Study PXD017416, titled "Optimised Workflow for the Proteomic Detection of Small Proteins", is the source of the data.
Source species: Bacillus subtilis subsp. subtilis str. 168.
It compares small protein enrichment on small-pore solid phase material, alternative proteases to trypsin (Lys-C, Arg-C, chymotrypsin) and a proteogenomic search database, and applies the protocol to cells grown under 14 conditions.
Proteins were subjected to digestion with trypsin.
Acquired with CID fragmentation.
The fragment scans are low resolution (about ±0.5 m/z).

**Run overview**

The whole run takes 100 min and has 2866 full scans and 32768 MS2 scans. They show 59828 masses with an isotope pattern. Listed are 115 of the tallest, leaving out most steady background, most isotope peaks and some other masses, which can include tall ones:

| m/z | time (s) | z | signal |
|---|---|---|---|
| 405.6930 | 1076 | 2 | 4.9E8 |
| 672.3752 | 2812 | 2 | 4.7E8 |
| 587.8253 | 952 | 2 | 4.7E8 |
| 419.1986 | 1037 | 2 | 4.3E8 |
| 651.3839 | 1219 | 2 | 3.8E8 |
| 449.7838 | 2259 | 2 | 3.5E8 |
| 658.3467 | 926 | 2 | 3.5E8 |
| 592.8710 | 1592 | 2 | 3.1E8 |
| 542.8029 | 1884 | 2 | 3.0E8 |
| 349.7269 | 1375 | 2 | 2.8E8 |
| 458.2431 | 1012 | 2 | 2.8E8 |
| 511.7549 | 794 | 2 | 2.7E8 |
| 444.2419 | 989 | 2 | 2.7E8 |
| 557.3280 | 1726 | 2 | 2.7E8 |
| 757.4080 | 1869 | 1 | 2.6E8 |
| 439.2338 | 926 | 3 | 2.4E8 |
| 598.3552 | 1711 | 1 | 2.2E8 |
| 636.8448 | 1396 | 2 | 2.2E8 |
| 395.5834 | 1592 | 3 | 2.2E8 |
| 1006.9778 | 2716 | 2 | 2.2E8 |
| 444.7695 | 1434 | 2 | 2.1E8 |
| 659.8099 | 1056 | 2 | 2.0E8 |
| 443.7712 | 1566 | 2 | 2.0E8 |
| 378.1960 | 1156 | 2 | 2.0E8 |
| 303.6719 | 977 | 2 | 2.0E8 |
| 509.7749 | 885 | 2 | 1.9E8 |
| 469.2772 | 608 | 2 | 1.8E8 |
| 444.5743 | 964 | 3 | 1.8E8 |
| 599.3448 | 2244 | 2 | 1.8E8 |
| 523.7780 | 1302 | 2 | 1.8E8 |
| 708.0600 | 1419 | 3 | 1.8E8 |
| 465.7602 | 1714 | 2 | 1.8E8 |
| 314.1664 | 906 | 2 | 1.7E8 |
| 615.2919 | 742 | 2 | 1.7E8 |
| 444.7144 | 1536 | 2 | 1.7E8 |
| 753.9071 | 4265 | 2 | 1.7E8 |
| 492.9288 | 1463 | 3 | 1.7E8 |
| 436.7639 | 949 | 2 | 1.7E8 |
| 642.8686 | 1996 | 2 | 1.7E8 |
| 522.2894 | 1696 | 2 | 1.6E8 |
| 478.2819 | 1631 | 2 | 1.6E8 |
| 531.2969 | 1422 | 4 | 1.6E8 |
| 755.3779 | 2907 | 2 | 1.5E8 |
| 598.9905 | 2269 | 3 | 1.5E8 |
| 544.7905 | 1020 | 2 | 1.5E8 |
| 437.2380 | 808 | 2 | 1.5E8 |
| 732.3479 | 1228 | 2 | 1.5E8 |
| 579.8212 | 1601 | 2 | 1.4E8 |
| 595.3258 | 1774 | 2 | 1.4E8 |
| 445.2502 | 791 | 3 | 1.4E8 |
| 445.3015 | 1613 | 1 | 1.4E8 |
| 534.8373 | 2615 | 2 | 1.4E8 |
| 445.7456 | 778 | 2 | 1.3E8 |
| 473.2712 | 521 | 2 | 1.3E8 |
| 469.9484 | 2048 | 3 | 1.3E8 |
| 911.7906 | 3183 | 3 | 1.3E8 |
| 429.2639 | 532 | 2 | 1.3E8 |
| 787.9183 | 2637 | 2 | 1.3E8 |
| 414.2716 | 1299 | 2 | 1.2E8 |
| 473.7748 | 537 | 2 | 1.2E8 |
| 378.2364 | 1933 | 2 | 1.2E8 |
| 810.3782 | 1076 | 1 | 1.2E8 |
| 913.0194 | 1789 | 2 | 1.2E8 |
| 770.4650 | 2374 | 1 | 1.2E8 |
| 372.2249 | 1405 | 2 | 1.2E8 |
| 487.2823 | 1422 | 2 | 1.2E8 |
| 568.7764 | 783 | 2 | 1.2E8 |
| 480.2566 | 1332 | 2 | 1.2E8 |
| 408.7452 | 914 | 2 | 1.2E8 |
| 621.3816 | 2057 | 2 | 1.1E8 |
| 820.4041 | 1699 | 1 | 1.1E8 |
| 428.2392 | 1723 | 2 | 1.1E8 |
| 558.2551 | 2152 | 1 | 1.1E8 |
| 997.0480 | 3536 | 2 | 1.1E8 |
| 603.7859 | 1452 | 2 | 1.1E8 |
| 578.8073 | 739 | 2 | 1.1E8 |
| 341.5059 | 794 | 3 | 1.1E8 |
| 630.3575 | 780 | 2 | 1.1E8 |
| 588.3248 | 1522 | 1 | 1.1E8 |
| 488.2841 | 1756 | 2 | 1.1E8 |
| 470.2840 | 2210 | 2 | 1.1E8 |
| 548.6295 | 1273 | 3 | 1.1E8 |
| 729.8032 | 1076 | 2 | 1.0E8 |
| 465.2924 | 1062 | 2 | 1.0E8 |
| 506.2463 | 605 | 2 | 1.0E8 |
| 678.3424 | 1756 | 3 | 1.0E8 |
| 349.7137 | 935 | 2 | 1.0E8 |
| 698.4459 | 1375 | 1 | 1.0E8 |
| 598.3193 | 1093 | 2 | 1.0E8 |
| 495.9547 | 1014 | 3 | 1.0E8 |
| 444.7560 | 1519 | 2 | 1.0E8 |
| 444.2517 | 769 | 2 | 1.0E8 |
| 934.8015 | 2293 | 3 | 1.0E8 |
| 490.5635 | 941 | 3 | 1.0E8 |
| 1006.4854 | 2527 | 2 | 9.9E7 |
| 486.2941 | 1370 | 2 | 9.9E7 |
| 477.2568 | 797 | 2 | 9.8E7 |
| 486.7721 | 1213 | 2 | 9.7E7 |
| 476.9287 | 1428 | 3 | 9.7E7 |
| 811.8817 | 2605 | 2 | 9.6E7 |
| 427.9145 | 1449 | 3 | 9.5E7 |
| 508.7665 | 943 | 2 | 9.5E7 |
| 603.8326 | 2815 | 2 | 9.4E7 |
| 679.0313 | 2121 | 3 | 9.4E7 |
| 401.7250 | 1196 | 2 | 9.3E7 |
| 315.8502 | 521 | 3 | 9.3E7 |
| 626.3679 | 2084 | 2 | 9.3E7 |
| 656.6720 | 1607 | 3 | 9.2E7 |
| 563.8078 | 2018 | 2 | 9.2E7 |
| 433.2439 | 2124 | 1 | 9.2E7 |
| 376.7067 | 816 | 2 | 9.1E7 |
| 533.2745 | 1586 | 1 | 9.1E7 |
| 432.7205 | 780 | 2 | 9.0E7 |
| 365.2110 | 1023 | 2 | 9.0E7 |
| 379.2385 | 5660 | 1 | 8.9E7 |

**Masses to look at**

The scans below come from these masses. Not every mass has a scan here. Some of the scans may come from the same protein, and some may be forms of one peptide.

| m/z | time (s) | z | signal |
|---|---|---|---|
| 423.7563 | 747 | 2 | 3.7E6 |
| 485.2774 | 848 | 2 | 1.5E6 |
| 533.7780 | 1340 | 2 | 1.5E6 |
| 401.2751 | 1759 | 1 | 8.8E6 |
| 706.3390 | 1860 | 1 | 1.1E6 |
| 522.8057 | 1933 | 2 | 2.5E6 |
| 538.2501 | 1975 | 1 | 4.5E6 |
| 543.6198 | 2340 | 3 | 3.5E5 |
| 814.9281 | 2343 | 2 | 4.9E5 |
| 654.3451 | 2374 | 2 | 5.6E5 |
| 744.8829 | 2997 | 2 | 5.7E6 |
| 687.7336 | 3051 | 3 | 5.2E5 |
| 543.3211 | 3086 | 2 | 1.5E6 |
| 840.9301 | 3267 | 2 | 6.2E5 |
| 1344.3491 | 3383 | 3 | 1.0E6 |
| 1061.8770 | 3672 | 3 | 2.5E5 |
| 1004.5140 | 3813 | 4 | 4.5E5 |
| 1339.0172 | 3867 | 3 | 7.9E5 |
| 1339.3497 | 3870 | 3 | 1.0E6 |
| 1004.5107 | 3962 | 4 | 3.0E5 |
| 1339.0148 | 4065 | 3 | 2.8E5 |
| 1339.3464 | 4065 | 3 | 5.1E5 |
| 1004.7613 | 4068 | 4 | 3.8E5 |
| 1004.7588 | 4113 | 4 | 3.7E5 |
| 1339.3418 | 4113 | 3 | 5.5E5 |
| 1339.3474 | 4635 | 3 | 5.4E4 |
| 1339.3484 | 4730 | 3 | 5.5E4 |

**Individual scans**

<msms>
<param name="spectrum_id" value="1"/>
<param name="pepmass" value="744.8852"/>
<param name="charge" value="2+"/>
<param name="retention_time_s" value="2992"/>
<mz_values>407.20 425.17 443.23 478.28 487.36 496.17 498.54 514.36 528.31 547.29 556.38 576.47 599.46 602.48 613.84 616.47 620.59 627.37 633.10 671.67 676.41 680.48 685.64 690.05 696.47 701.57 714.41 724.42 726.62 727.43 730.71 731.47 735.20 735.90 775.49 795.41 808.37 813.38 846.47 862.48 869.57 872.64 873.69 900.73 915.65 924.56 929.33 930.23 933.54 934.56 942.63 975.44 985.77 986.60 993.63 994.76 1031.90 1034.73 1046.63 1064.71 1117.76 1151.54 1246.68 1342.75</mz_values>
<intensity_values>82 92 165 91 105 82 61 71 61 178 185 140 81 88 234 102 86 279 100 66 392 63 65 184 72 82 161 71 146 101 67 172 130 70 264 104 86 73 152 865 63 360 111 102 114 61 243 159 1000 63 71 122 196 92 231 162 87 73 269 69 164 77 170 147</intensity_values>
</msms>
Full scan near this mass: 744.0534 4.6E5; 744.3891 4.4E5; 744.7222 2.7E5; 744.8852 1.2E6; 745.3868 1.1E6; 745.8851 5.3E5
Candidate peptides:
1. LEEALASVEDWVK (0.99)
Protein: Alanine--tRNA ligase (alaS, O34526)
Fragment matches: y8 at 933.54, y7 at 862.48, y5 at 676.41, b6 at 627.37, y9 at 1046.63, y6 at 775.49, b5 at 556.38, y4 at 547.29, y11 at 1246.68, b4 at 443.23, y10 at 1117.76, b7 at 714.41, b12 at 1342.75, b8-H2O at 795.41, b4-H2O at 425.17, b8 at 813.38, b7-H2O at 696.47, b9 at 942.63, p-H2O++ at 735.90, y8 13C at 934.56, a5 at 528.31, b9-H2O at 924.56

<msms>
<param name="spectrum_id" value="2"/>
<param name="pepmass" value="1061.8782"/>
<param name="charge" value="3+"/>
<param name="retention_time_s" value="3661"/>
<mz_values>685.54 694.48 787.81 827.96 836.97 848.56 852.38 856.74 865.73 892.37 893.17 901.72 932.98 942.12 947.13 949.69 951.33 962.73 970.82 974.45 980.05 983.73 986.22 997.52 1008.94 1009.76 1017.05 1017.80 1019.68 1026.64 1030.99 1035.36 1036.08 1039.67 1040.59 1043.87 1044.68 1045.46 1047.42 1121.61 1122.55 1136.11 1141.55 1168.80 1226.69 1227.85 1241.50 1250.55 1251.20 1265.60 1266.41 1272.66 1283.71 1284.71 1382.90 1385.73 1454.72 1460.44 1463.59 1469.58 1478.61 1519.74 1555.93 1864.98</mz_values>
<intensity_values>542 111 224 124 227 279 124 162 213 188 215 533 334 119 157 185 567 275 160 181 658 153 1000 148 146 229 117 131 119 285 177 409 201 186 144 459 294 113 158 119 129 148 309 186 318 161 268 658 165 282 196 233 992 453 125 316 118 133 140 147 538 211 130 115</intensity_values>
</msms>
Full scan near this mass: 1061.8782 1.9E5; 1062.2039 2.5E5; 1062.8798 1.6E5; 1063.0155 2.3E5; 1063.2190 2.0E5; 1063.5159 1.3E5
Candidate peptides:
1. EVPNTLFQMLLRSSNAVGYTNYPDNVIK (0.90)
Protein: Pyruvate carboxylase (pyc, Q9KWU4)
Fragment matches: y26+++ at 986.22, y11 at 1283.71, b22++ at 1250.55, b17++ at 951.33, y6 at 685.54, y26++ at 1478.61, b16++ at 901.72, y11 13C at 1284.71, y10 at 1226.69, y7 at 848.56, y8 at 962.73, b21++ at 1168.80, y17++ at 949.69, y10 13C at 1227.85, b18-H2O++ at 970.82, y12 at 1382.90, y15++ at 827.96, b17-H2O++ at 942.12

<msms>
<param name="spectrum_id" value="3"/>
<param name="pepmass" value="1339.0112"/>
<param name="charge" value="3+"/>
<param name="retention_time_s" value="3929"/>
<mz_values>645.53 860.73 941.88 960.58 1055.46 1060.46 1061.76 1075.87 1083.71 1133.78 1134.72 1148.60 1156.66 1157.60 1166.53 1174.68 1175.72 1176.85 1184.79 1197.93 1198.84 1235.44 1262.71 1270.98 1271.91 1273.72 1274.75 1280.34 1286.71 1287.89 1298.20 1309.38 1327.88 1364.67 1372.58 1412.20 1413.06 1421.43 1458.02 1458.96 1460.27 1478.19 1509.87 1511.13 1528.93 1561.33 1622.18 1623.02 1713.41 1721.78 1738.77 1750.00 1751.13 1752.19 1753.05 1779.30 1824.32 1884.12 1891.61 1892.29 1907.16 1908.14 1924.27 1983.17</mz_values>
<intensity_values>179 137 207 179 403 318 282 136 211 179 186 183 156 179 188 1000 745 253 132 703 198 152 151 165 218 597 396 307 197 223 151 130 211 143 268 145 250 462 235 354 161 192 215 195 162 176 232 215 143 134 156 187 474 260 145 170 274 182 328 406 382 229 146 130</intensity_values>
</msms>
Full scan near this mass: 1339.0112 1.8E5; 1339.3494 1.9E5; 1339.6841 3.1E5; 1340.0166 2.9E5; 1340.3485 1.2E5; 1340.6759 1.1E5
Candidate peptides:
1. VIGVGGGGNNAVNRMIEN(deam)EVQGVEYIAVNTDAQALNLSK (0.20)
2. VIGVGGGGN(deam)NAVNRMIENEVQGVEYIAVNTDAQALNLSK (0.20)
3. VIGVGGGGNN(deam)AVNRMIENEVQGVEYIAVNTDAQALNLSK (0.20)
4. VIGVGGGGNNAVN(deam)RMIENEVQGVEYIAVNTDAQALNLSK (0.10)
5. none of these (0.30)
The doubt is over which residue is modified.
Protein: Cell division protein FtsZ (ftsZ, P17865), if the peptide is right
Fragment matches, assuming the first: y11 at 1174.68, y11 13C at 1175.72, y12 at 1273.72, b28++ at 1421.43, b21++ at 1055.46, y12 13C at 1274.75, b37++ at 1891.61, y10 at 1060.46, y35++ at 1824.32, y14 at 1458.02, b32++ at 1622.18, b16 at 1509.87, b19++ at 941.88, y27++ at 1511.13, b29++ at 1478.19, y16 at 1750.00, y11-NH3 at 1157.60, y6 at 645.53, b23++ at 1133.78, b30++ at 1528.93, y11-H2O at 1156.66, y32++ at 1738.77, b34++ at 1721.78

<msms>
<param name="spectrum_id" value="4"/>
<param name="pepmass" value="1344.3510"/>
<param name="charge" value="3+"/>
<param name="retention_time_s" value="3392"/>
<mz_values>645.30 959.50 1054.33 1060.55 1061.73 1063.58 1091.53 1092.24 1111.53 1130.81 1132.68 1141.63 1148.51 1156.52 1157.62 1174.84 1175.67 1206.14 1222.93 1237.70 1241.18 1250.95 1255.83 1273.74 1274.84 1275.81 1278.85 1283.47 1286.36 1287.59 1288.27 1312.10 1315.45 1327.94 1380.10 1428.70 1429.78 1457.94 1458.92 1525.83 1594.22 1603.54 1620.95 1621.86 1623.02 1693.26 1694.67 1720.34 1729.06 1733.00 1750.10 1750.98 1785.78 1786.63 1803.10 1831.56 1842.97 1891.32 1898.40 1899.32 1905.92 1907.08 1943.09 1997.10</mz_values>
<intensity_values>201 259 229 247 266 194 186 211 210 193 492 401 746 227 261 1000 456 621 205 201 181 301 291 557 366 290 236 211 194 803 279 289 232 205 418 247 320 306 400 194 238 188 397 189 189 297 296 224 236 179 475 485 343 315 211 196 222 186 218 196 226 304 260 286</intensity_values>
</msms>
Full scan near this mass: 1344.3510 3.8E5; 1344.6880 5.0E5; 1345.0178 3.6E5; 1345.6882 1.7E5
Candidate peptides:
1. VIGVGGGGNNAVNRM(ox)IENEVQ(deam)GVEYIAVNTDAQALNLSK (0.45)
2. VIGVGGGGNNAVNRM(ox)IEN(deam)EVQGVEYIAVNTDAQALNLSK (0.10)
3. VIGVGGGGNN(deam)AVNRM(ox)IENEVQGVEYIAVNTDAQALNLSK (0.10)
4. VIGVGGGGN(deam)NAVNRM(ox)IENEVQGVEYIAVNTDAQALNLSK (0.05)
5. none of these (0.30)
The doubt is over which residue is modified.
Protein: Cell division protein FtsZ (ftsZ, P17865), if the peptide is right
Fragment matches, assuming the first: y11 at 1174.84, b25++ at 1287.59, b24++ at 1206.14, y12 at 1273.74, y16 13C at 1750.98, y16 at 1750.10, y11 13C at 1175.67, b27++ at 1380.10, b23++ at 1141.63, y15 at 1620.95, y12 13C at 1274.84, b35++ at 1785.78, y14 at 1457.94, y18 13C at 1907.08, y12-H2O at 1255.83, b20 at 1997.10, y11-NH3 at 1157.62, b38++ at 1943.09, y9 at 959.50, y10 at 1060.55, b31++ at 1594.22, b25-H2O++ at 1278.85, y18 at 1905.92, b36++ at 1842.97, b22++ at 1092.24, y6 at 645.30, a14 at 1237.70, b21++ at 1063.58, b16 at 1525.83, y15 13C at 1621.86, y16-NH3 at 1733.00

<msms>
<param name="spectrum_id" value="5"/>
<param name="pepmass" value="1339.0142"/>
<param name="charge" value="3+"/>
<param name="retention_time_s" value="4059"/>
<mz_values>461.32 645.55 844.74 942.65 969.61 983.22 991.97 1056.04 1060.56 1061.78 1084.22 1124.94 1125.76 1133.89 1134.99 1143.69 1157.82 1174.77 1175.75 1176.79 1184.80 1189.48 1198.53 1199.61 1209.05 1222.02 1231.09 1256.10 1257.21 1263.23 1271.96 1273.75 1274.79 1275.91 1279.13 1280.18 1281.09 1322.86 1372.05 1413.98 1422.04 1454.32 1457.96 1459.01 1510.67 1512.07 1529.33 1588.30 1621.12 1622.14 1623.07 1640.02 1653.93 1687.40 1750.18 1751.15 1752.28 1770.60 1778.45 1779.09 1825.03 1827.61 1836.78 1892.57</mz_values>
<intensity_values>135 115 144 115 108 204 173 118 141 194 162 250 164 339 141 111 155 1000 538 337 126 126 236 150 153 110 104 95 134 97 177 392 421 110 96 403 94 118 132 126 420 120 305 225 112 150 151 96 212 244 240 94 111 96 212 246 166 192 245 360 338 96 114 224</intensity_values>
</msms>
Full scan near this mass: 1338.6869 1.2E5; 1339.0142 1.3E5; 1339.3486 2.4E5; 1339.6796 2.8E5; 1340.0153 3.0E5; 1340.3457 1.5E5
Candidate peptides:
1. VIGVGGGGNNAVNRMIEN(deam)EVQGVEYIAVNTDAQALNLSK (0.25)
2. VIGVGGGGNNAVNRMIENEVQ(deam)GVEYIAVNTDAQALNLSK (0.15)
3. VIGVGGGGN(deam)NAVNRMIENEVQGVEYIAVNTDAQALNLSK (0.15)
4. VIGVGGGGNN(deam)AVNRMIENEVQGVEYIAVNTDAQALNLSK (0.10)
5. none of these (0.35)
The doubt is over which residue is modified.
Protein: Cell division protein FtsZ (ftsZ, P17865), if the peptide is right
Fragment matches, assuming the first: y11 at 1174.77, y11 13C at 1175.75, y12 at 1273.75, b23++ at 1133.89, y14 at 1457.96, b23-H2O++ at 1124.94, y16 13C at 1751.15, b32++ at 1622.14, b24++ at 1198.53, y14 13C at 1459.01, y16 at 1750.18, y15 at 1621.12, b20++ at 991.97, b22++ at 1084.22, y8 at 844.74, y10 at 1060.56, y4 at 461.32, b27++ at 1372.05, y22++ or b24-H2O++ at 1189.48, y6 at 645.55

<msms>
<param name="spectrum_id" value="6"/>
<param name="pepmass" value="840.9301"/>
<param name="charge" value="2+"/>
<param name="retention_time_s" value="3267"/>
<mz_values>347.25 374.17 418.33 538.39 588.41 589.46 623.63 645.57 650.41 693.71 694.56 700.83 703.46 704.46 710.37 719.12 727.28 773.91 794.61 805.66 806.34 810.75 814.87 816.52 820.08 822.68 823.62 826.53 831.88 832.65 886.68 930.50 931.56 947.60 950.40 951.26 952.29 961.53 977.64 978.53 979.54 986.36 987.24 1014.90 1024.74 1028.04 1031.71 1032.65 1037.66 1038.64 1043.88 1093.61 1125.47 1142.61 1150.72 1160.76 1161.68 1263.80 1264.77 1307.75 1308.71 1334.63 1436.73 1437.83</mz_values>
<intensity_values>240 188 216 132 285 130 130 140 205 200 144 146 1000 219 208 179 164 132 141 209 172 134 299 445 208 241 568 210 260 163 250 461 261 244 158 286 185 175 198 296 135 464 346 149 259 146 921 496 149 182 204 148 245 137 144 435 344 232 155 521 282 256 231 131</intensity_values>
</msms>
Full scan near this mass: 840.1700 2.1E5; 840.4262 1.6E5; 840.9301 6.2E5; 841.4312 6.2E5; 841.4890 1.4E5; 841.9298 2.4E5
Candidate peptides:
1. MLEFETNIDGLASIK (0.99)
Protein: Cell division protein FtsZ (ftsZ, P17865)
Fragment matches: y7 at 703.46, y10 at 1031.71, y12 at 1307.75, y10 13C at 1032.65, y9 at 930.50, y8 at 816.52, y11 at 1160.76, y11 13C at 1161.68, b8 at 978.53, y6 at 588.41, y12 13C at 1308.71, y9 13C at 931.56, p-H2O++ at 831.88, b12 at 1334.63, y3 at 347.25, y13 at 1436.73, y7 13C at 704.46, y4 at 418.33, b5 at 650.41, b3 at 374.17, y13++ at 719.12, b8-NH3 at 961.53, b9 at 1093.61, y11-H2O at 1142.61, b8 13C at 979.54, y13 13C at 1437.83, y6 13C at 589.46

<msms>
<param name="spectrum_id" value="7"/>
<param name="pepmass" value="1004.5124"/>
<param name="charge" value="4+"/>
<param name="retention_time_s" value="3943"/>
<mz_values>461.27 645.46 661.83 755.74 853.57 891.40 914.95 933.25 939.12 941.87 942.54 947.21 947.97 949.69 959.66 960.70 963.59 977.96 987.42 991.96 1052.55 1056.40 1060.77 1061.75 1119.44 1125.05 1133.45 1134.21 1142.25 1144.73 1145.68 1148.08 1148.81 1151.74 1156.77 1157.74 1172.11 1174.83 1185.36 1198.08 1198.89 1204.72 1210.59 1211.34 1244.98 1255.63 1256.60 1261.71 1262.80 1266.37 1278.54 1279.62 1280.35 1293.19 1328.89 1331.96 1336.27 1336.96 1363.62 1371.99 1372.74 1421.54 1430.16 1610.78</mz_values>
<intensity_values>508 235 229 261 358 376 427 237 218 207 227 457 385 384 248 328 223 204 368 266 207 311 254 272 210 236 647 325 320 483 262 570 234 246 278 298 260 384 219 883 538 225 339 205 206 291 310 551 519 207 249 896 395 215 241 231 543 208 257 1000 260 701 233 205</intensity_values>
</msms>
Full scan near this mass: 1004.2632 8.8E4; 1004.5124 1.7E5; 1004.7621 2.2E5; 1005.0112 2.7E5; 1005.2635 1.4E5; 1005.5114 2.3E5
Candidate peptides:
1. VIGVGGGGNNAVNR(cit)MIENEVQGVEYIAVNTDAQALNLSK (0.35)
2. VIGVGGGGNNAVN(deam)RMIENEVQGVEYIAVNTDAQALNLSK (0.15)
3. VIGVGGGGN(deam)NAVNRMIENEVQGVEYIAVNTDAQALNLSK (0.10)
4. VIGVGGGGNN(deam)AVNRMIENEVQGVEYIAVNTDAQALNLSK (0.10)
5. none of these (0.30)
The doubt is over which residue is modified.
Protein: Cell division protein FtsZ (ftsZ, P17865), if the peptide is right
Fragment matches, assuming the first: b27++ at 1371.99, b25++ at 1279.62, b24++ at 1198.08, b28++ at 1421.54, b23++ at 1133.45, b26++ at 1336.27, y4 at 461.27, y11 at 1174.83, y12-H2O at 1255.63, b20++ at 991.96, y10 at 1060.77, y9 at 959.66, y6 at 645.46, b19++ at 941.87

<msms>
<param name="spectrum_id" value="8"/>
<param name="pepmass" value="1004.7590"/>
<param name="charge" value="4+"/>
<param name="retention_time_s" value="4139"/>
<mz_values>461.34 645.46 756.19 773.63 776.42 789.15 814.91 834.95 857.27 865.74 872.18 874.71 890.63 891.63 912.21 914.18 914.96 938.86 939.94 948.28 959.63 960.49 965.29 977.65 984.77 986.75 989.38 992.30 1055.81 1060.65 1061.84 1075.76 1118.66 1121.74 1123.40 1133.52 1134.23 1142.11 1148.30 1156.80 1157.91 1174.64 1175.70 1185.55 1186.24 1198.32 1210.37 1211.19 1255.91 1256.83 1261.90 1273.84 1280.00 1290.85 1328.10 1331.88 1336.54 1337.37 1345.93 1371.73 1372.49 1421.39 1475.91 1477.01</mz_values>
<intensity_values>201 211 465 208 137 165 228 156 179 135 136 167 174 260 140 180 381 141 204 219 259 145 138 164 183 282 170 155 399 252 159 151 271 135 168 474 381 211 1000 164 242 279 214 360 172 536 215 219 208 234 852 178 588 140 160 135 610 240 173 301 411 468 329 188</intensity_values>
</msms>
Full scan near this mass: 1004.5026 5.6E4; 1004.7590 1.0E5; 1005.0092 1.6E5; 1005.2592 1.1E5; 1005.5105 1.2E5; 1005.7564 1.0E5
Candidate peptides:
1. VIGVGGGGNNAVNRMIEN(deam)EVQGVEYIAVNTDAQALNLSK via the M+1 peak (0.15)
2. VIGVGGGGN(deam)NAVNRMIENEVQGVEYIAVNTDAQALNLSK via the M+1 peak (0.10)
3. none of these (0.75)
Protein: Cell division protein FtsZ (ftsZ, P17865), if the peptide is right
Fragment matches, assuming the first: b26++ at 1336.54, b25++ at 1280.00, b24++ at 1198.32, b23++ at 1133.52, b28++ at 1421.39, b21++ at 1055.81, b27++ at 1371.73, y11 at 1174.64, y9 at 959.63, y10 at 1060.65, y11 13C at 1175.70, y6 at 645.46, y7 at 773.63, y4 at 461.34, y12 at 1273.84, b12-H2O at 977.65, y10 13C at 1061.84, y9 13C at 960.49

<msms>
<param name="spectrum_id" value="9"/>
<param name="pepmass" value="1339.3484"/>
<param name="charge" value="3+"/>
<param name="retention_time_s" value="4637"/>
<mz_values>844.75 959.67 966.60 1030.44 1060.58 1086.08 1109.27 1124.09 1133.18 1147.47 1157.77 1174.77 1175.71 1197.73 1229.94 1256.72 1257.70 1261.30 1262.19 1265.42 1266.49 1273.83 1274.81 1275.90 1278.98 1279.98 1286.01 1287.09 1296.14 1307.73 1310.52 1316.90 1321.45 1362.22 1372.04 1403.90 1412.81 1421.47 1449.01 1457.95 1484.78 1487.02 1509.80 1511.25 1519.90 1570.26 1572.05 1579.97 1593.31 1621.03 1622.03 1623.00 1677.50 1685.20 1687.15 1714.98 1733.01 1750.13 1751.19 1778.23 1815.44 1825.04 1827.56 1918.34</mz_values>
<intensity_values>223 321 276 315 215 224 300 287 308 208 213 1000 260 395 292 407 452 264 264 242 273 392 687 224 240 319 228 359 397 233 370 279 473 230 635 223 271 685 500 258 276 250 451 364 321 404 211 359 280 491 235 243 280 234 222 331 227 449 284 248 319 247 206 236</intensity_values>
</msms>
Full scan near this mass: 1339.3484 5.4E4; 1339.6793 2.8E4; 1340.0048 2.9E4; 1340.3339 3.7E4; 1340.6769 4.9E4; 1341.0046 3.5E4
Candidate peptides:
1. VIGVGGGGNNAVNRMIEN(deam)EVQGVEYIAVNTDAQALNLSK via the M+1 peak (0.45)
2. VIGVGGGGNNAVNRMIEN(deam)EVQ(deam)GVEYIAVNTDAQALNLSK (0.15)
3. VIGVGGGGNNAVNRMIENEVQGVEYIAVN(deam)TDAQALNLSK via the M+1 peak (0.05)
4. none of these (0.35)
Protein: Cell division protein FtsZ (ftsZ, P17865), if the peptide is right
Fragment matches, assuming the first: y11 at 1174.77, b28++ at 1421.47, b27++ at 1372.04, y15 at 1621.03, b16 at 1509.80, y16 at 1750.13, y34+++ at 1197.73, y12 at 1273.83, y24++ at 1310.52, y27++ at 1511.25, y9 at 959.67, b30-H2O++ at 1519.90, b25++ at 1279.98, y16 13C at 1751.19, y11 13C at 1175.71, y14 at 1457.95, b35++ at 1778.23, y16-NH3 at 1733.01, y8 at 844.75, y10 at 1060.58, y11-NH3 at 1157.77

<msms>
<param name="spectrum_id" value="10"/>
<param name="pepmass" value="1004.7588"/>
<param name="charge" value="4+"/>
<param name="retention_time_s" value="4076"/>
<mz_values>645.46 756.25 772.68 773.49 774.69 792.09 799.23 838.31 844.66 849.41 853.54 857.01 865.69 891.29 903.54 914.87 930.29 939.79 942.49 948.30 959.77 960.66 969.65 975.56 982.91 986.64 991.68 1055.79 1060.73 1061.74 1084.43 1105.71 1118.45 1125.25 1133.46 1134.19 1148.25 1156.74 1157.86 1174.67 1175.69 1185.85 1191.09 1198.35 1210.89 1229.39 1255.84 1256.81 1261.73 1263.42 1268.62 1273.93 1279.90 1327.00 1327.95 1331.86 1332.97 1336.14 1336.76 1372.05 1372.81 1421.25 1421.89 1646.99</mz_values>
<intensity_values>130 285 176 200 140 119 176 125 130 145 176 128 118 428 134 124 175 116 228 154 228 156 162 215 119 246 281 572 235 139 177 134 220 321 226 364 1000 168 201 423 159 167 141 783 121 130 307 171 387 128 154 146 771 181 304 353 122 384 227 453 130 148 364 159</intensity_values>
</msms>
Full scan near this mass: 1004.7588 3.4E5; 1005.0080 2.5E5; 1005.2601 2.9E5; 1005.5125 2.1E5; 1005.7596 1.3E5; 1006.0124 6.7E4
Candidate peptides:
1. VIGVGGGGN(deam)NAVN(deam)RMIENEVQGVEYIAVNTDAQALNLSK (0.10)
2. VIGVGGGGNN(deam)AVN(deam)RMIENEVQGVEYIAVNTDAQALNLSK (0.10)
3. VIGVGGGGN(deam)N(deam)AVNRMIENEVQGVEYIAVNTDAQALNLSK (0.05)
4. VIGVGGGGNNAVN(deam)R(cit)MIENEVQGVEYIAVNTDAQALNLSK (0.05)
5. none of these (0.70)
The doubt is over which residue is modified.
Protein: Cell division protein FtsZ (ftsZ, P17865), if the peptide is right
Fragment matches, assuming the first: b27++ at 1372.05, y11 at 1174.67, b28++ at 1421.89, b23++ at 1134.19, b23-H2O++ at 1125.25, y10 at 1060.73, y9 at 959.77, b19++ or y9-NH3 at 942.49, b26++ at 1336.76, y7 at 773.49, y11-H2O at 1156.74, y11 13C at 1175.69, y9 13C at 960.66, y12 at 1273.93, y10 13C at 1061.74, y6 at 645.46, y8 at 844.66

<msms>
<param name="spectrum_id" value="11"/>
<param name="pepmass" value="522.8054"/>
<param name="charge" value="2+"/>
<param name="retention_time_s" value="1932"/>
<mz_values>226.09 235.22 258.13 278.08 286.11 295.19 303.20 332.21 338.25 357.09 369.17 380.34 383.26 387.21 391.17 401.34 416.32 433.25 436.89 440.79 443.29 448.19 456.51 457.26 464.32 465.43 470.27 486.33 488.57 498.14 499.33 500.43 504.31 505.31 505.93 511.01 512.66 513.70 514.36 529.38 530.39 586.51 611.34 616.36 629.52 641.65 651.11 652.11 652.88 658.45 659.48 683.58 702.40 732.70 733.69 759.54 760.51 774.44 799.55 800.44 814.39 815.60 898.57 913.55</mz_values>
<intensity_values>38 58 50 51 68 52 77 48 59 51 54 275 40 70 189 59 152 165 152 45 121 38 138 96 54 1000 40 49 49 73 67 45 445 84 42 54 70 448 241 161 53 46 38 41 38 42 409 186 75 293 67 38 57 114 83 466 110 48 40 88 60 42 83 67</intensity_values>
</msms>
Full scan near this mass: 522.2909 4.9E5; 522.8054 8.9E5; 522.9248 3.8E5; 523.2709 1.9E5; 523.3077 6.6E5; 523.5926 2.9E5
Candidate peptides:
1. DGLTEILRK (0.99)
Protein: Uncharacterized protein YloU (yloU, O34318)
Fragment matches: y8++ at 465.43, y6 at 759.54, p-H2O++ at 513.70, y5 at 658.45, y6++ at 380.34, y4 at 529.38, y3 at 416.32, y7++ at 436.89, y8-H2O++ at 456.51, y6 13C at 760.51, b8 at 898.57, y2 at 303.20, b4 at 387.21, b3 at 286.11, y5 13C at 659.48, b4-H2O at 369.17, y4 13C at 530.39, a3 at 258.13, b6-H2O at 611.34

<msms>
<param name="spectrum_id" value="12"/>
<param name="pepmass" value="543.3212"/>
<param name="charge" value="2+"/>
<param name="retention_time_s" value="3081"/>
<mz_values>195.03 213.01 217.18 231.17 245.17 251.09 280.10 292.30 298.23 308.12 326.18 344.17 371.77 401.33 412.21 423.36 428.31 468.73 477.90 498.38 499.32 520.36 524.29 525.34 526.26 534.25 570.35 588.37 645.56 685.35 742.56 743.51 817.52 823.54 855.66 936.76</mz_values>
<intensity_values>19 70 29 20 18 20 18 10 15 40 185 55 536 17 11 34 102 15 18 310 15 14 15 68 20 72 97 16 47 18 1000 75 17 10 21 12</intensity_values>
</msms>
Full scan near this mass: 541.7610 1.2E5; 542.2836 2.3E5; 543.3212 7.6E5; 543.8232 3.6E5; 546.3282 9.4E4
Candidate peptides:
1. ETIPFPRLL (0.99)
Protein: Asparagine--tRNA ligase (asnS, P39772)
Fragment matches: y6 at 742.56, y6++ at 371.77, y4 at 498.38, b3-H2O at 326.18, y7++ at 428.31, b5-H2O at 570.35, y6 13C at 743.51, p-H2O++ at 534.25, b2-H2O at 213.01, b3 at 344.17, y5 at 645.56, b4-H2O at 423.36, y7 at 855.66, b2 at 231.17, y4 13C at 499.32

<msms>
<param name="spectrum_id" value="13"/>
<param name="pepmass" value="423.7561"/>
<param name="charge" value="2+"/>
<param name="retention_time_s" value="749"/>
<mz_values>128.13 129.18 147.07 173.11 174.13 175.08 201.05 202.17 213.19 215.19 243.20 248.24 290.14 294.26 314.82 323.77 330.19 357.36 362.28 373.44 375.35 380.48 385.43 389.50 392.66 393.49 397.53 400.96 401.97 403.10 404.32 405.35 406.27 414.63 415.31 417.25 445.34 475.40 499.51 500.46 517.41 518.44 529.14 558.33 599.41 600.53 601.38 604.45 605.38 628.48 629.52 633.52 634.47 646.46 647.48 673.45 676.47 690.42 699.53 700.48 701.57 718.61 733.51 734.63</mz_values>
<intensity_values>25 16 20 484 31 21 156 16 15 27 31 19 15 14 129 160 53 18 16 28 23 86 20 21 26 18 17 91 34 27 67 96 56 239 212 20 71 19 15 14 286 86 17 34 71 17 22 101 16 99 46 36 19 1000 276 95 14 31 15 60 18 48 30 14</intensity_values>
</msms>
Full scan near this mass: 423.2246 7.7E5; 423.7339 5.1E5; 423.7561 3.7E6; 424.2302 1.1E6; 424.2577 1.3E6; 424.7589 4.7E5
Candidate peptides:
1. SIELRTK (0.95)
Protein: Uncharacterized protein YloU (yloU, O34318)
Fragment matches: y5 at 646.46, a2 at 173.11, y4 at 517.41, y5 13C at 647.48, p-H2O++ at 414.63, y5++ at 323.77, b2 at 201.05, y5-H2O++ at 314.82, y5-H2O at 628.48, y6++ at 380.48, y4 13C at 518.44, b5 at 599.41, y3 at 404.32, b6 at 700.48, b3 at 330.19, y5-H2O 13C at 629.52, y1 at 147.07, b6 13C at 701.57, b5 13C at 600.53

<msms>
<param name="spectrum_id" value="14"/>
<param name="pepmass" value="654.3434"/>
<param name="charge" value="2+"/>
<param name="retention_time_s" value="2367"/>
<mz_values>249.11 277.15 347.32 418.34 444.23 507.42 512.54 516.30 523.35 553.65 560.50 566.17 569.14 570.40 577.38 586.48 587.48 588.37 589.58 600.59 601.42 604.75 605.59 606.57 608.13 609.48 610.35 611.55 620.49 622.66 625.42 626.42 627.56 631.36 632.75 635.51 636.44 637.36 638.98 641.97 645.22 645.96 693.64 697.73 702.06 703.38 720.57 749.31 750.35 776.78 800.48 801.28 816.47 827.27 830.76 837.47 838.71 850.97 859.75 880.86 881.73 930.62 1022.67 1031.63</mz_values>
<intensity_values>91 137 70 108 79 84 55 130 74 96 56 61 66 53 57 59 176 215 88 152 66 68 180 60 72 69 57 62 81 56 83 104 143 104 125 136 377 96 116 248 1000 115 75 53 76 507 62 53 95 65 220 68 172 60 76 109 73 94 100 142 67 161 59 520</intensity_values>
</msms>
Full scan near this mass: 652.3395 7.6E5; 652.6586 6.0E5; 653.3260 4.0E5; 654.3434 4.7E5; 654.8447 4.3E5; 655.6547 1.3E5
Compared with scan 6, this peptide measures about 373.17 Da lighter. The peaks in common include scan 6's y3, y4, y6, y7, y8, y9 and y10. Moved by the same mass: scan 6's b5 to 277.15 (b2 here).
Candidate peptides:
1. FETNIDGLASIK (0.99)
Protein: Cell division protein FtsZ (ftsZ, P17865)
Fragment matches: p-H2O++ at 645.22, y10 at 1031.63, y7 at 703.38, y6 at 588.37, y8 at 816.47, y9 at 930.62, b2 at 277.15, y10++ at 516.30, y4 at 418.34, a2 at 249.11, y3 at 347.32, a5 at 577.38, y6-H2O at 570.40

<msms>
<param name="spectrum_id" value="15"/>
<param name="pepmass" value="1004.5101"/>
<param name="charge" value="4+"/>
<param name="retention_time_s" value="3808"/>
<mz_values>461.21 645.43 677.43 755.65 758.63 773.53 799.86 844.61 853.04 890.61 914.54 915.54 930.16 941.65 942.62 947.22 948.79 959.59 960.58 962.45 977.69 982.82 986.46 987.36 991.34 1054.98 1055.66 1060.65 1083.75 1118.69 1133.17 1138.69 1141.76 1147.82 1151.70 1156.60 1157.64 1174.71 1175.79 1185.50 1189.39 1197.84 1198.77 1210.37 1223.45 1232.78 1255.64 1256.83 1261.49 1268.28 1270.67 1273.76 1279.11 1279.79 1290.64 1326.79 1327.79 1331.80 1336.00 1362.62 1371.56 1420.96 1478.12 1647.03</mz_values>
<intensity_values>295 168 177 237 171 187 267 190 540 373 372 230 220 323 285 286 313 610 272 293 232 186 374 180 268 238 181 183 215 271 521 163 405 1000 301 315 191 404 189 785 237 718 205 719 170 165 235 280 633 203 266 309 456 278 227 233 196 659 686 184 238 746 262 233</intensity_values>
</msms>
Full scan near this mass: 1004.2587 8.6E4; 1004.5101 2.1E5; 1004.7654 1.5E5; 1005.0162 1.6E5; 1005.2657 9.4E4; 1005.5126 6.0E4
Candidate peptides:
1. VIGVGGGGNNAVNR(cit)MIENEVQGVEYIAVNTDAQALNLSK (0.35)
2. VIGVGGGGNNAVNRMIENEVQGVEYIAVNTDAQALNLSK via the M+1 peak (0.10)
3. VIGVGGGGNNAVNRMIEN(deam)EVQGVEYIAVNTDAQALNLSK (0.10)
4. VIGVGGGGNNAVN(deam)RMIENEVQGVEYIAVNTDAQALNLSK (0.10)
5. none of these (0.35)
Protein: Cell division protein FtsZ (ftsZ, P17865), if the peptide is right
Fragment matches, assuming the first: b26++ at 1336.00, y9 at 959.59, y11 at 1174.71, y12 at 1273.76, y4 at 461.21, b25++ at 1279.79, y9 13C at 960.58, b25-H2O++ at 1270.67, b29++ at 1478.12, b27++ at 1371.56, y12-H2O at 1255.64, y13-H2O at 1326.79, b12-H2O at 977.69, y13-H2O 13C at 1327.79, y8 at 844.61, y11 13C at 1175.79, y7 at 773.53, b20-H2O++ at 982.82, y10 at 1060.65, b21++ at 1055.66, y6 at 645.43

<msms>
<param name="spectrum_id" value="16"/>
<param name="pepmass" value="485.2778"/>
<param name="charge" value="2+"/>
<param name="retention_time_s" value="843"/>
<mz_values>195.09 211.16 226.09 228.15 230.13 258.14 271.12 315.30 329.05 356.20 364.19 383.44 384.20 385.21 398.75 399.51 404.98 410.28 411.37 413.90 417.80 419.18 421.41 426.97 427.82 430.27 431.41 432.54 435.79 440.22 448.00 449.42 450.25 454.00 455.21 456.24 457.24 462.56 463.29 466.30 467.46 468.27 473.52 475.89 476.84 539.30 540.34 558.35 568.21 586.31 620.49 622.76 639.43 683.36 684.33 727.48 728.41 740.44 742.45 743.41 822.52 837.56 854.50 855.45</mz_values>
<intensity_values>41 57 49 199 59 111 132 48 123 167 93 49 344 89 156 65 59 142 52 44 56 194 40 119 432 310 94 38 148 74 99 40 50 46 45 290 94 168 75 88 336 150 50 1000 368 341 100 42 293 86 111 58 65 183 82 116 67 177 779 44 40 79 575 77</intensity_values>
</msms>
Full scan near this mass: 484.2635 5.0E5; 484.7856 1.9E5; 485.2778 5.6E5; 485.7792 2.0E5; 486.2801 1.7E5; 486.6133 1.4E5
Candidate peptides:
1. VQGVRVTNP (0.99)
Protein: Uncharacterized protein YloU (yloU, O34318)
Fragment matches: p-H2O++ at 475.89, y7 at 742.45, b8 at 854.50, b8++ at 427.82, b4 at 384.20, y4 at 430.27, b2 at 228.15, b7 at 740.44, a4 at 356.20, y8++ at 435.79, y4 13C at 431.41, b4 13C at 385.21, y5 at 586.31, b8-NH3 at 837.56, b8 13C at 855.45, b6 at 639.43, y2 at 230.13, b2-NH3 at 211.16, y7 13C at 743.41

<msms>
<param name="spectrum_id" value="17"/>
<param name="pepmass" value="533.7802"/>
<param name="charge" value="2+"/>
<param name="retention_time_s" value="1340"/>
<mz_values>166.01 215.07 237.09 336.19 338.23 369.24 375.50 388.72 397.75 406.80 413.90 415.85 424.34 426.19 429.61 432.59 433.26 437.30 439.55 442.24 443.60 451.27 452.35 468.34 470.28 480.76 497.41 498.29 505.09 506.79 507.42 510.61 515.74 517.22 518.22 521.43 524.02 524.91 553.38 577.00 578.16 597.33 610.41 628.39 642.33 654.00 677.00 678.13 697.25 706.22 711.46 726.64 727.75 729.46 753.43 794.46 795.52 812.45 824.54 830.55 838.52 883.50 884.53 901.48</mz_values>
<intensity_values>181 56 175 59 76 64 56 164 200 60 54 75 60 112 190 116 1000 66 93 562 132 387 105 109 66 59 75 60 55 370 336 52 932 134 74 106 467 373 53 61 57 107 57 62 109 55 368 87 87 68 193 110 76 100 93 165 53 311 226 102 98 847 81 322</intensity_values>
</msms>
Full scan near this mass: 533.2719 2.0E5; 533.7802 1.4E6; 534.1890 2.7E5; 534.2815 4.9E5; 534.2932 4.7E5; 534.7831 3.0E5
Candidate peptides:
1. EIARTGTTAF (0.99)
Protein: Acetolactate synthase small subunit (ilvH, P37252)
Fragment matches: b9-H2O at 883.50, a4 or b9-H2O++ at 442.24, b9++ at 451.27, b9 at 901.48, b8-H2O at 812.45, y8 at 824.54, b7-H2O at 711.46, y1 at 166.01, y2 at 237.09, y6 at 597.33, b8 at 830.55, b7 at 729.46, y7 at 753.43, b9-H2O 13C at 884.53, y3 at 338.23, b4 at 470.28, b6 at 628.39, b6-H2O at 610.41, a2 at 215.07, b5-H2O at 553.38

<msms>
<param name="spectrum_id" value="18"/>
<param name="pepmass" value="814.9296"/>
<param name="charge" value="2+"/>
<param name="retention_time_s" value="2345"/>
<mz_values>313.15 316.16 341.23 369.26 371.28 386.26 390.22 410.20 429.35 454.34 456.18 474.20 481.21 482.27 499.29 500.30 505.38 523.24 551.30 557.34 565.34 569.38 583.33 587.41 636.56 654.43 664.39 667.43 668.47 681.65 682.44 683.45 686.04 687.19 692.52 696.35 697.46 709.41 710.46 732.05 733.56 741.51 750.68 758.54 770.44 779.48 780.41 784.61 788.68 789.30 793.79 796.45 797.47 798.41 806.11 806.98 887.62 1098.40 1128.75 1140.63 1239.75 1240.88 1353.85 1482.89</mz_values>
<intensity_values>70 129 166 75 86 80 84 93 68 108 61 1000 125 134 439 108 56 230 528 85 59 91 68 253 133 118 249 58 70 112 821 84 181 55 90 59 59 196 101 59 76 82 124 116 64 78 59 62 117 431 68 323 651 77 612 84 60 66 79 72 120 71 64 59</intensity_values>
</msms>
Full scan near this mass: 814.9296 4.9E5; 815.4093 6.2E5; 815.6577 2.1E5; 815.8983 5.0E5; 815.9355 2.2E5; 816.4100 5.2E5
Candidate peptides:
1. EELEQIERIVNEK (0.99)
Protein: Alanine--tRNA ligase (alaS, O34526)
Fragment matches: p-H2O++ at 806.11, y11++ at 686.04, y12++ at 750.68, b10 at 1239.75, y6 at 758.54, y3 at 390.22, y6-NH3 or y12-H2O++ at 741.51, y9 at 1128.75, b9 at 1140.63, b10 13C at 1240.88, y7 at 887.62

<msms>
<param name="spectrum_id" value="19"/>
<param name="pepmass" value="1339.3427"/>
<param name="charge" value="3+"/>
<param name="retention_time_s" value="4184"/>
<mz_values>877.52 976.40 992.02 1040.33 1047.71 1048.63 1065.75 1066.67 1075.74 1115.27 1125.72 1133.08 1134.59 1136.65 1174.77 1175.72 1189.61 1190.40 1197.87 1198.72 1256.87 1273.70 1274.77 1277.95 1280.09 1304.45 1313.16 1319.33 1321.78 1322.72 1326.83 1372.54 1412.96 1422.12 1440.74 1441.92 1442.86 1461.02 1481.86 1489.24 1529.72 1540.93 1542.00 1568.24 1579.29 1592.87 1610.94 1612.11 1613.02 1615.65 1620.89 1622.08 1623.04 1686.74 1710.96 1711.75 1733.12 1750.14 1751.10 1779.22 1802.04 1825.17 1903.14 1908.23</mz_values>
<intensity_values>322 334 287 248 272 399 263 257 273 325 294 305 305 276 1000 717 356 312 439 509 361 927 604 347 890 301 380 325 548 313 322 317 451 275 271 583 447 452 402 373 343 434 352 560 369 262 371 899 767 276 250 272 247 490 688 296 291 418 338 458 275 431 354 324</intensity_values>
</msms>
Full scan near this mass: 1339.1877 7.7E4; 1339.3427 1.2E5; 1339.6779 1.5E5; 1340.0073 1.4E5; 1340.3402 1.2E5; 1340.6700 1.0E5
Candidate peptides: no peptide assigned

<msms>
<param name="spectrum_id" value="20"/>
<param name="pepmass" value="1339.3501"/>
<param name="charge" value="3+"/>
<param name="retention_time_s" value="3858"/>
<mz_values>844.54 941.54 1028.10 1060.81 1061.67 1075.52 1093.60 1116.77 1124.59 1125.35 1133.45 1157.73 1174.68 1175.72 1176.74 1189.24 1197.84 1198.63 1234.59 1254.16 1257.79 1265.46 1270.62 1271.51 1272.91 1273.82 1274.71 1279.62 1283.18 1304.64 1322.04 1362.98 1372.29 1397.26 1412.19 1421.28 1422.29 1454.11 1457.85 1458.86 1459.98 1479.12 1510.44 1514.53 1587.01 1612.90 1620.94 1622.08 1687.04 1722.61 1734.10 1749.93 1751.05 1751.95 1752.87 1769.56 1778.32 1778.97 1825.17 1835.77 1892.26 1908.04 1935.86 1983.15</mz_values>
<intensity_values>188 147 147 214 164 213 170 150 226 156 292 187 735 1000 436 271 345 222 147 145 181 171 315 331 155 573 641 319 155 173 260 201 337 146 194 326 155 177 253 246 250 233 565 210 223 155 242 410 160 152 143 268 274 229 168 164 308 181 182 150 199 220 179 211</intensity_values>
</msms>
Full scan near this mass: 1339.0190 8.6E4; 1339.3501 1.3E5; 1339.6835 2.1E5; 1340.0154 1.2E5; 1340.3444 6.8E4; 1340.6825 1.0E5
Candidate peptides: no confident match

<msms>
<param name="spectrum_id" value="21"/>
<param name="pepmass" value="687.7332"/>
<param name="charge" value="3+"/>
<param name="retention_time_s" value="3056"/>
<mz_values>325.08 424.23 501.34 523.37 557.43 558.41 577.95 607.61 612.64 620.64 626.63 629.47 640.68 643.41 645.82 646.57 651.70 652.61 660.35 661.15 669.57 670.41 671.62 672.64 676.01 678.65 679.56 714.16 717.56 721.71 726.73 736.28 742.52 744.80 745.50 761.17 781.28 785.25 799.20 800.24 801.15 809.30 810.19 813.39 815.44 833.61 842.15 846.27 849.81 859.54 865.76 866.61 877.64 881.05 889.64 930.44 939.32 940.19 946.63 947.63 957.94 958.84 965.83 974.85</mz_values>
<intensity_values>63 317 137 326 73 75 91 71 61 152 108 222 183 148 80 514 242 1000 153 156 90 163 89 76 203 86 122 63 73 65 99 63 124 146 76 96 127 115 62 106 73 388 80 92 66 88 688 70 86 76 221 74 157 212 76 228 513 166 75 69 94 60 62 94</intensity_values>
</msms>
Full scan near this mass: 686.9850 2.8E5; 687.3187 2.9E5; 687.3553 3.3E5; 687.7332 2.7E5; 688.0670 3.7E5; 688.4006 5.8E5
Candidate peptides:
1. IAFLQLRDGTGFIQGVVVK (0.99)
Protein: Asparagine--tRNA ligase (asnS, P39772)
Fragment matches: y17++ at 939.32, y15++ or b15++ at 809.30, y6 at 629.47, y16++ at 865.76, b12++ at 660.35, y14++ at 744.80, y5 at 501.34, b14++ at 781.28, y7 at 742.52, y17+++ at 626.63, y18++ at 974.85, y8 at 889.64, b10++ at 558.41, y9 at 946.63

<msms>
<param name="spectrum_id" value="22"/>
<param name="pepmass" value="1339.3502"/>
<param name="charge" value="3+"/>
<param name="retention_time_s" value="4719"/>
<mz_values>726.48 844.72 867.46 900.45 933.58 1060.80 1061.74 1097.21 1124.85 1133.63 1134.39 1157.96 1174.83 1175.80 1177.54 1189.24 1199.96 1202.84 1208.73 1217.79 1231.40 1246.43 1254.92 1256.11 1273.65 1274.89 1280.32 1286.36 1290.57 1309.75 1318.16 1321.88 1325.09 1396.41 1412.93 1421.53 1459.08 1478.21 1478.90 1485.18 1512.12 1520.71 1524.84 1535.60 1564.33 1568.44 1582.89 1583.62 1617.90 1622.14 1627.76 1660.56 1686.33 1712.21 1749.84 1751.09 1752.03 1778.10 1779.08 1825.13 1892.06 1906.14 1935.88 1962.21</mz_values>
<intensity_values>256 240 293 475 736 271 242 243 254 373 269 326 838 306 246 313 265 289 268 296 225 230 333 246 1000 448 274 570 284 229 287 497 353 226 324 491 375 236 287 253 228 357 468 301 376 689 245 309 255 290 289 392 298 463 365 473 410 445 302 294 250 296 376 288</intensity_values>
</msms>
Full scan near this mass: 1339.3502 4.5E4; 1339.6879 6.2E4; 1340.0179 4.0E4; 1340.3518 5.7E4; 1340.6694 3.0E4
Candidate peptides: no reliable match

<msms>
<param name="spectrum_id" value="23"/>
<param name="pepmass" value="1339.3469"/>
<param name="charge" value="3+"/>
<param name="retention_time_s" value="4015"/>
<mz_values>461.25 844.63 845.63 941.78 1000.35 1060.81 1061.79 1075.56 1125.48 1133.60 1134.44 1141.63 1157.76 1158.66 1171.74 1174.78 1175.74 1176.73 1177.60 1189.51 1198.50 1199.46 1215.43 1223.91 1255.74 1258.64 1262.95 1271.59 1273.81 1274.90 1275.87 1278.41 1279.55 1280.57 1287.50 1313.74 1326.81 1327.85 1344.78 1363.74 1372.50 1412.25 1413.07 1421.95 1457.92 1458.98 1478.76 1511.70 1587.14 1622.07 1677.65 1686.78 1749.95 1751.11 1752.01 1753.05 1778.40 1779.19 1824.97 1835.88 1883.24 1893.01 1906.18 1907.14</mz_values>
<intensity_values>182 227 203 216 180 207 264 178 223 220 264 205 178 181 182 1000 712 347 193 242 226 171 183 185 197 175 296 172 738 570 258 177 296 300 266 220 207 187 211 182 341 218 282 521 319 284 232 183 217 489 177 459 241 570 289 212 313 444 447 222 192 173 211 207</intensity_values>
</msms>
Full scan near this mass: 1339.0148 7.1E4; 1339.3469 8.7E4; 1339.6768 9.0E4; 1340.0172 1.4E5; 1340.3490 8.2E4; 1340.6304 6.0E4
Candidate peptides:
1. VIGVGGGGNNAVNRMIEN(deam)EVQ(deam)GVEYIAVNTDAQALNLSK (0.20)
2. VIGVGGGGNNAVN(deam)RMIENEVQ(deam)GVEYIAVNTDAQALNLSK (0.10)
3. VIGVGGGGN(deam)NAVNRMIENEVQ(deam)GVEYIAVNTDAQALNLSK (0.10)
4. VIGVGGGGNN(deam)AVNRMIENEVQ(deam)GVEYIAVNTDAQALNLSK (0.10)
5. none of these (0.50)
The doubt is over which residue is modified.
Protein: Cell division protein FtsZ (ftsZ, P17865), if the peptide is right
Fragment matches, assuming the first: y11 at 1174.78, y12 at 1273.81, y11 13C at 1175.74, y12 13C at 1274.90, b28++ at 1421.95, b32++ or b17-NH3 at 1622.07, b33++ at 1686.78, b27++ at 1372.50, y14 at 1457.92, b35++ at 1778.40, b25++ at 1280.57, y14 13C at 1458.98, b28-H2O++ at 1413.07, b23++ at 1134.44, y22++ or b24-H2O++ at 1189.51, y16 at 1749.95, b29++ at 1478.76, y8 at 844.63, b24++ at 1198.50, b36++ at 1835.88, b31++ at 1587.14, y13 at 1344.78, y18 at 1906.18, y18 13C at 1907.14, y10 at 1060.81, y13-H2O at 1326.81, y12-H2O at 1255.74, b37-H2O++ or b19 at 1883.24, y13-H2O 13C at 1327.85, y27++ at 1511.70, y4 at 461.25, y11-NH3 at 1157.76, b33-H2O++ at 1677.65

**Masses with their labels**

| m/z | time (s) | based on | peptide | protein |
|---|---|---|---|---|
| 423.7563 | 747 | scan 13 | SIELRTK | yloU |
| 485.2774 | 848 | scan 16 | VQGVRVTNP | yloU |
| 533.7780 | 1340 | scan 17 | EIARTGTTAF | ilvH |
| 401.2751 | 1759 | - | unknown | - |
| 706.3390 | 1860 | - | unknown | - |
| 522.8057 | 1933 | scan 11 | DGLTEILRK | yloU |
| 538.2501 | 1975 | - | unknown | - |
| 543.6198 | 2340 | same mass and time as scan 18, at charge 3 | EELEQIERIVNEK | alaS |
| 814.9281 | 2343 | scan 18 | EELEQIERIVNEK | alaS |
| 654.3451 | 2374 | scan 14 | FETNIDGLASIK | ftsZ |
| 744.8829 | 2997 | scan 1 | LEEALASVEDWVK | alaS |
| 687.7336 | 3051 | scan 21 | IAFLQLRDGTGFIQGVVVK | asnS |
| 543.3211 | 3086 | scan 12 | ETIPFPRLL | asnS |
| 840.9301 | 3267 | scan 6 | MLEFETNIDGLASIK | ftsZ |
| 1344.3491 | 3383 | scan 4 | VIGVGGGGNNAVNRM(ox)IENEVQ(deam)GVEYIAVNTDAQALNLSK (only a guess) | ftsZ, if the peptide is right |
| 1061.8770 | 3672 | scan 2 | EVPNTLFQMLLRSSNAVGYTNYPDNVIK | pyc |
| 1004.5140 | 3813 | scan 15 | VIGVGGGGNNAVNR(cit)MIENEVQGVEYIAVNTDAQALNLSK (only a guess) | ftsZ, if the peptide is right |
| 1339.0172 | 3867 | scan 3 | VIGVGGGGNNAVNRMIEN(deam)EVQGVEYIAVNTDAQALNLSK (only a guess) | ftsZ, if the peptide is right |
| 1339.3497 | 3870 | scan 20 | unknown | - |
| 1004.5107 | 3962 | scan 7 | VIGVGGGGNNAVNR(cit)MIENEVQGVEYIAVNTDAQALNLSK (only a guess) | ftsZ, if the peptide is right |
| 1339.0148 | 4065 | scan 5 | VIGVGGGGNNAVNRMIEN(deam)EVQGVEYIAVNTDAQALNLSK (only a guess) | ftsZ, if the peptide is right |
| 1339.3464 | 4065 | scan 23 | VIGVGGGGNNAVNRMIEN(deam)EVQ(deam)GVEYIAVNTDAQALNLSK (only a guess) | ftsZ, if the peptide is right |
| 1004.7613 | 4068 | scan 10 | VIGVGGGGN(deam)NAVN(deam)RMIENEVQGVEYIAVNTDAQALNLSK (only a guess) | ftsZ, if the peptide is right |
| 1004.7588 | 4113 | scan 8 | VIGVGGGGNNAVNRMIEN(deam)EVQGVEYIAVNTDAQALNLSK via the M+1 peak (only a guess) | ftsZ, if the peptide is right |
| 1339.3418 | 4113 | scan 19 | unknown | - |
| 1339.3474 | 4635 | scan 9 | VIGVGGGGNNAVNRMIEN(deam)EVQGVEYIAVNTDAQALNLSK via the M+1 peak (only a guess) | ftsZ, if the peptide is right |
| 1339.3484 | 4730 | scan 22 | unknown | - |

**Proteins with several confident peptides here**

- Scans 1 and 18: 2 peptides of Alanine--tRNA ligase (alaS, O34526). These scans cover residues 609-621 and 863-875 of its 878 residues.
- Scans 6 and 14: 2 peptides of Cell division protein FtsZ (ftsZ, P17865). These scans cover residues 1-15 of its 382 residues. Scans 3, 4, 5, 7, 8, 9, 10, 15 and 23 may belong here too.
- Scans 11, 13 and 16: 3 peptides of Uncharacterized protein YloU (yloU, O34318). These scans cover residues 2-8, 44-52 and 112-120 of its 120 residues.
- Scans 12 and 21: 2 peptides of Asparagine--tRNA ligase (asnS, P39772). These scans cover residues 31-49 and 417-425 of its 430 residues.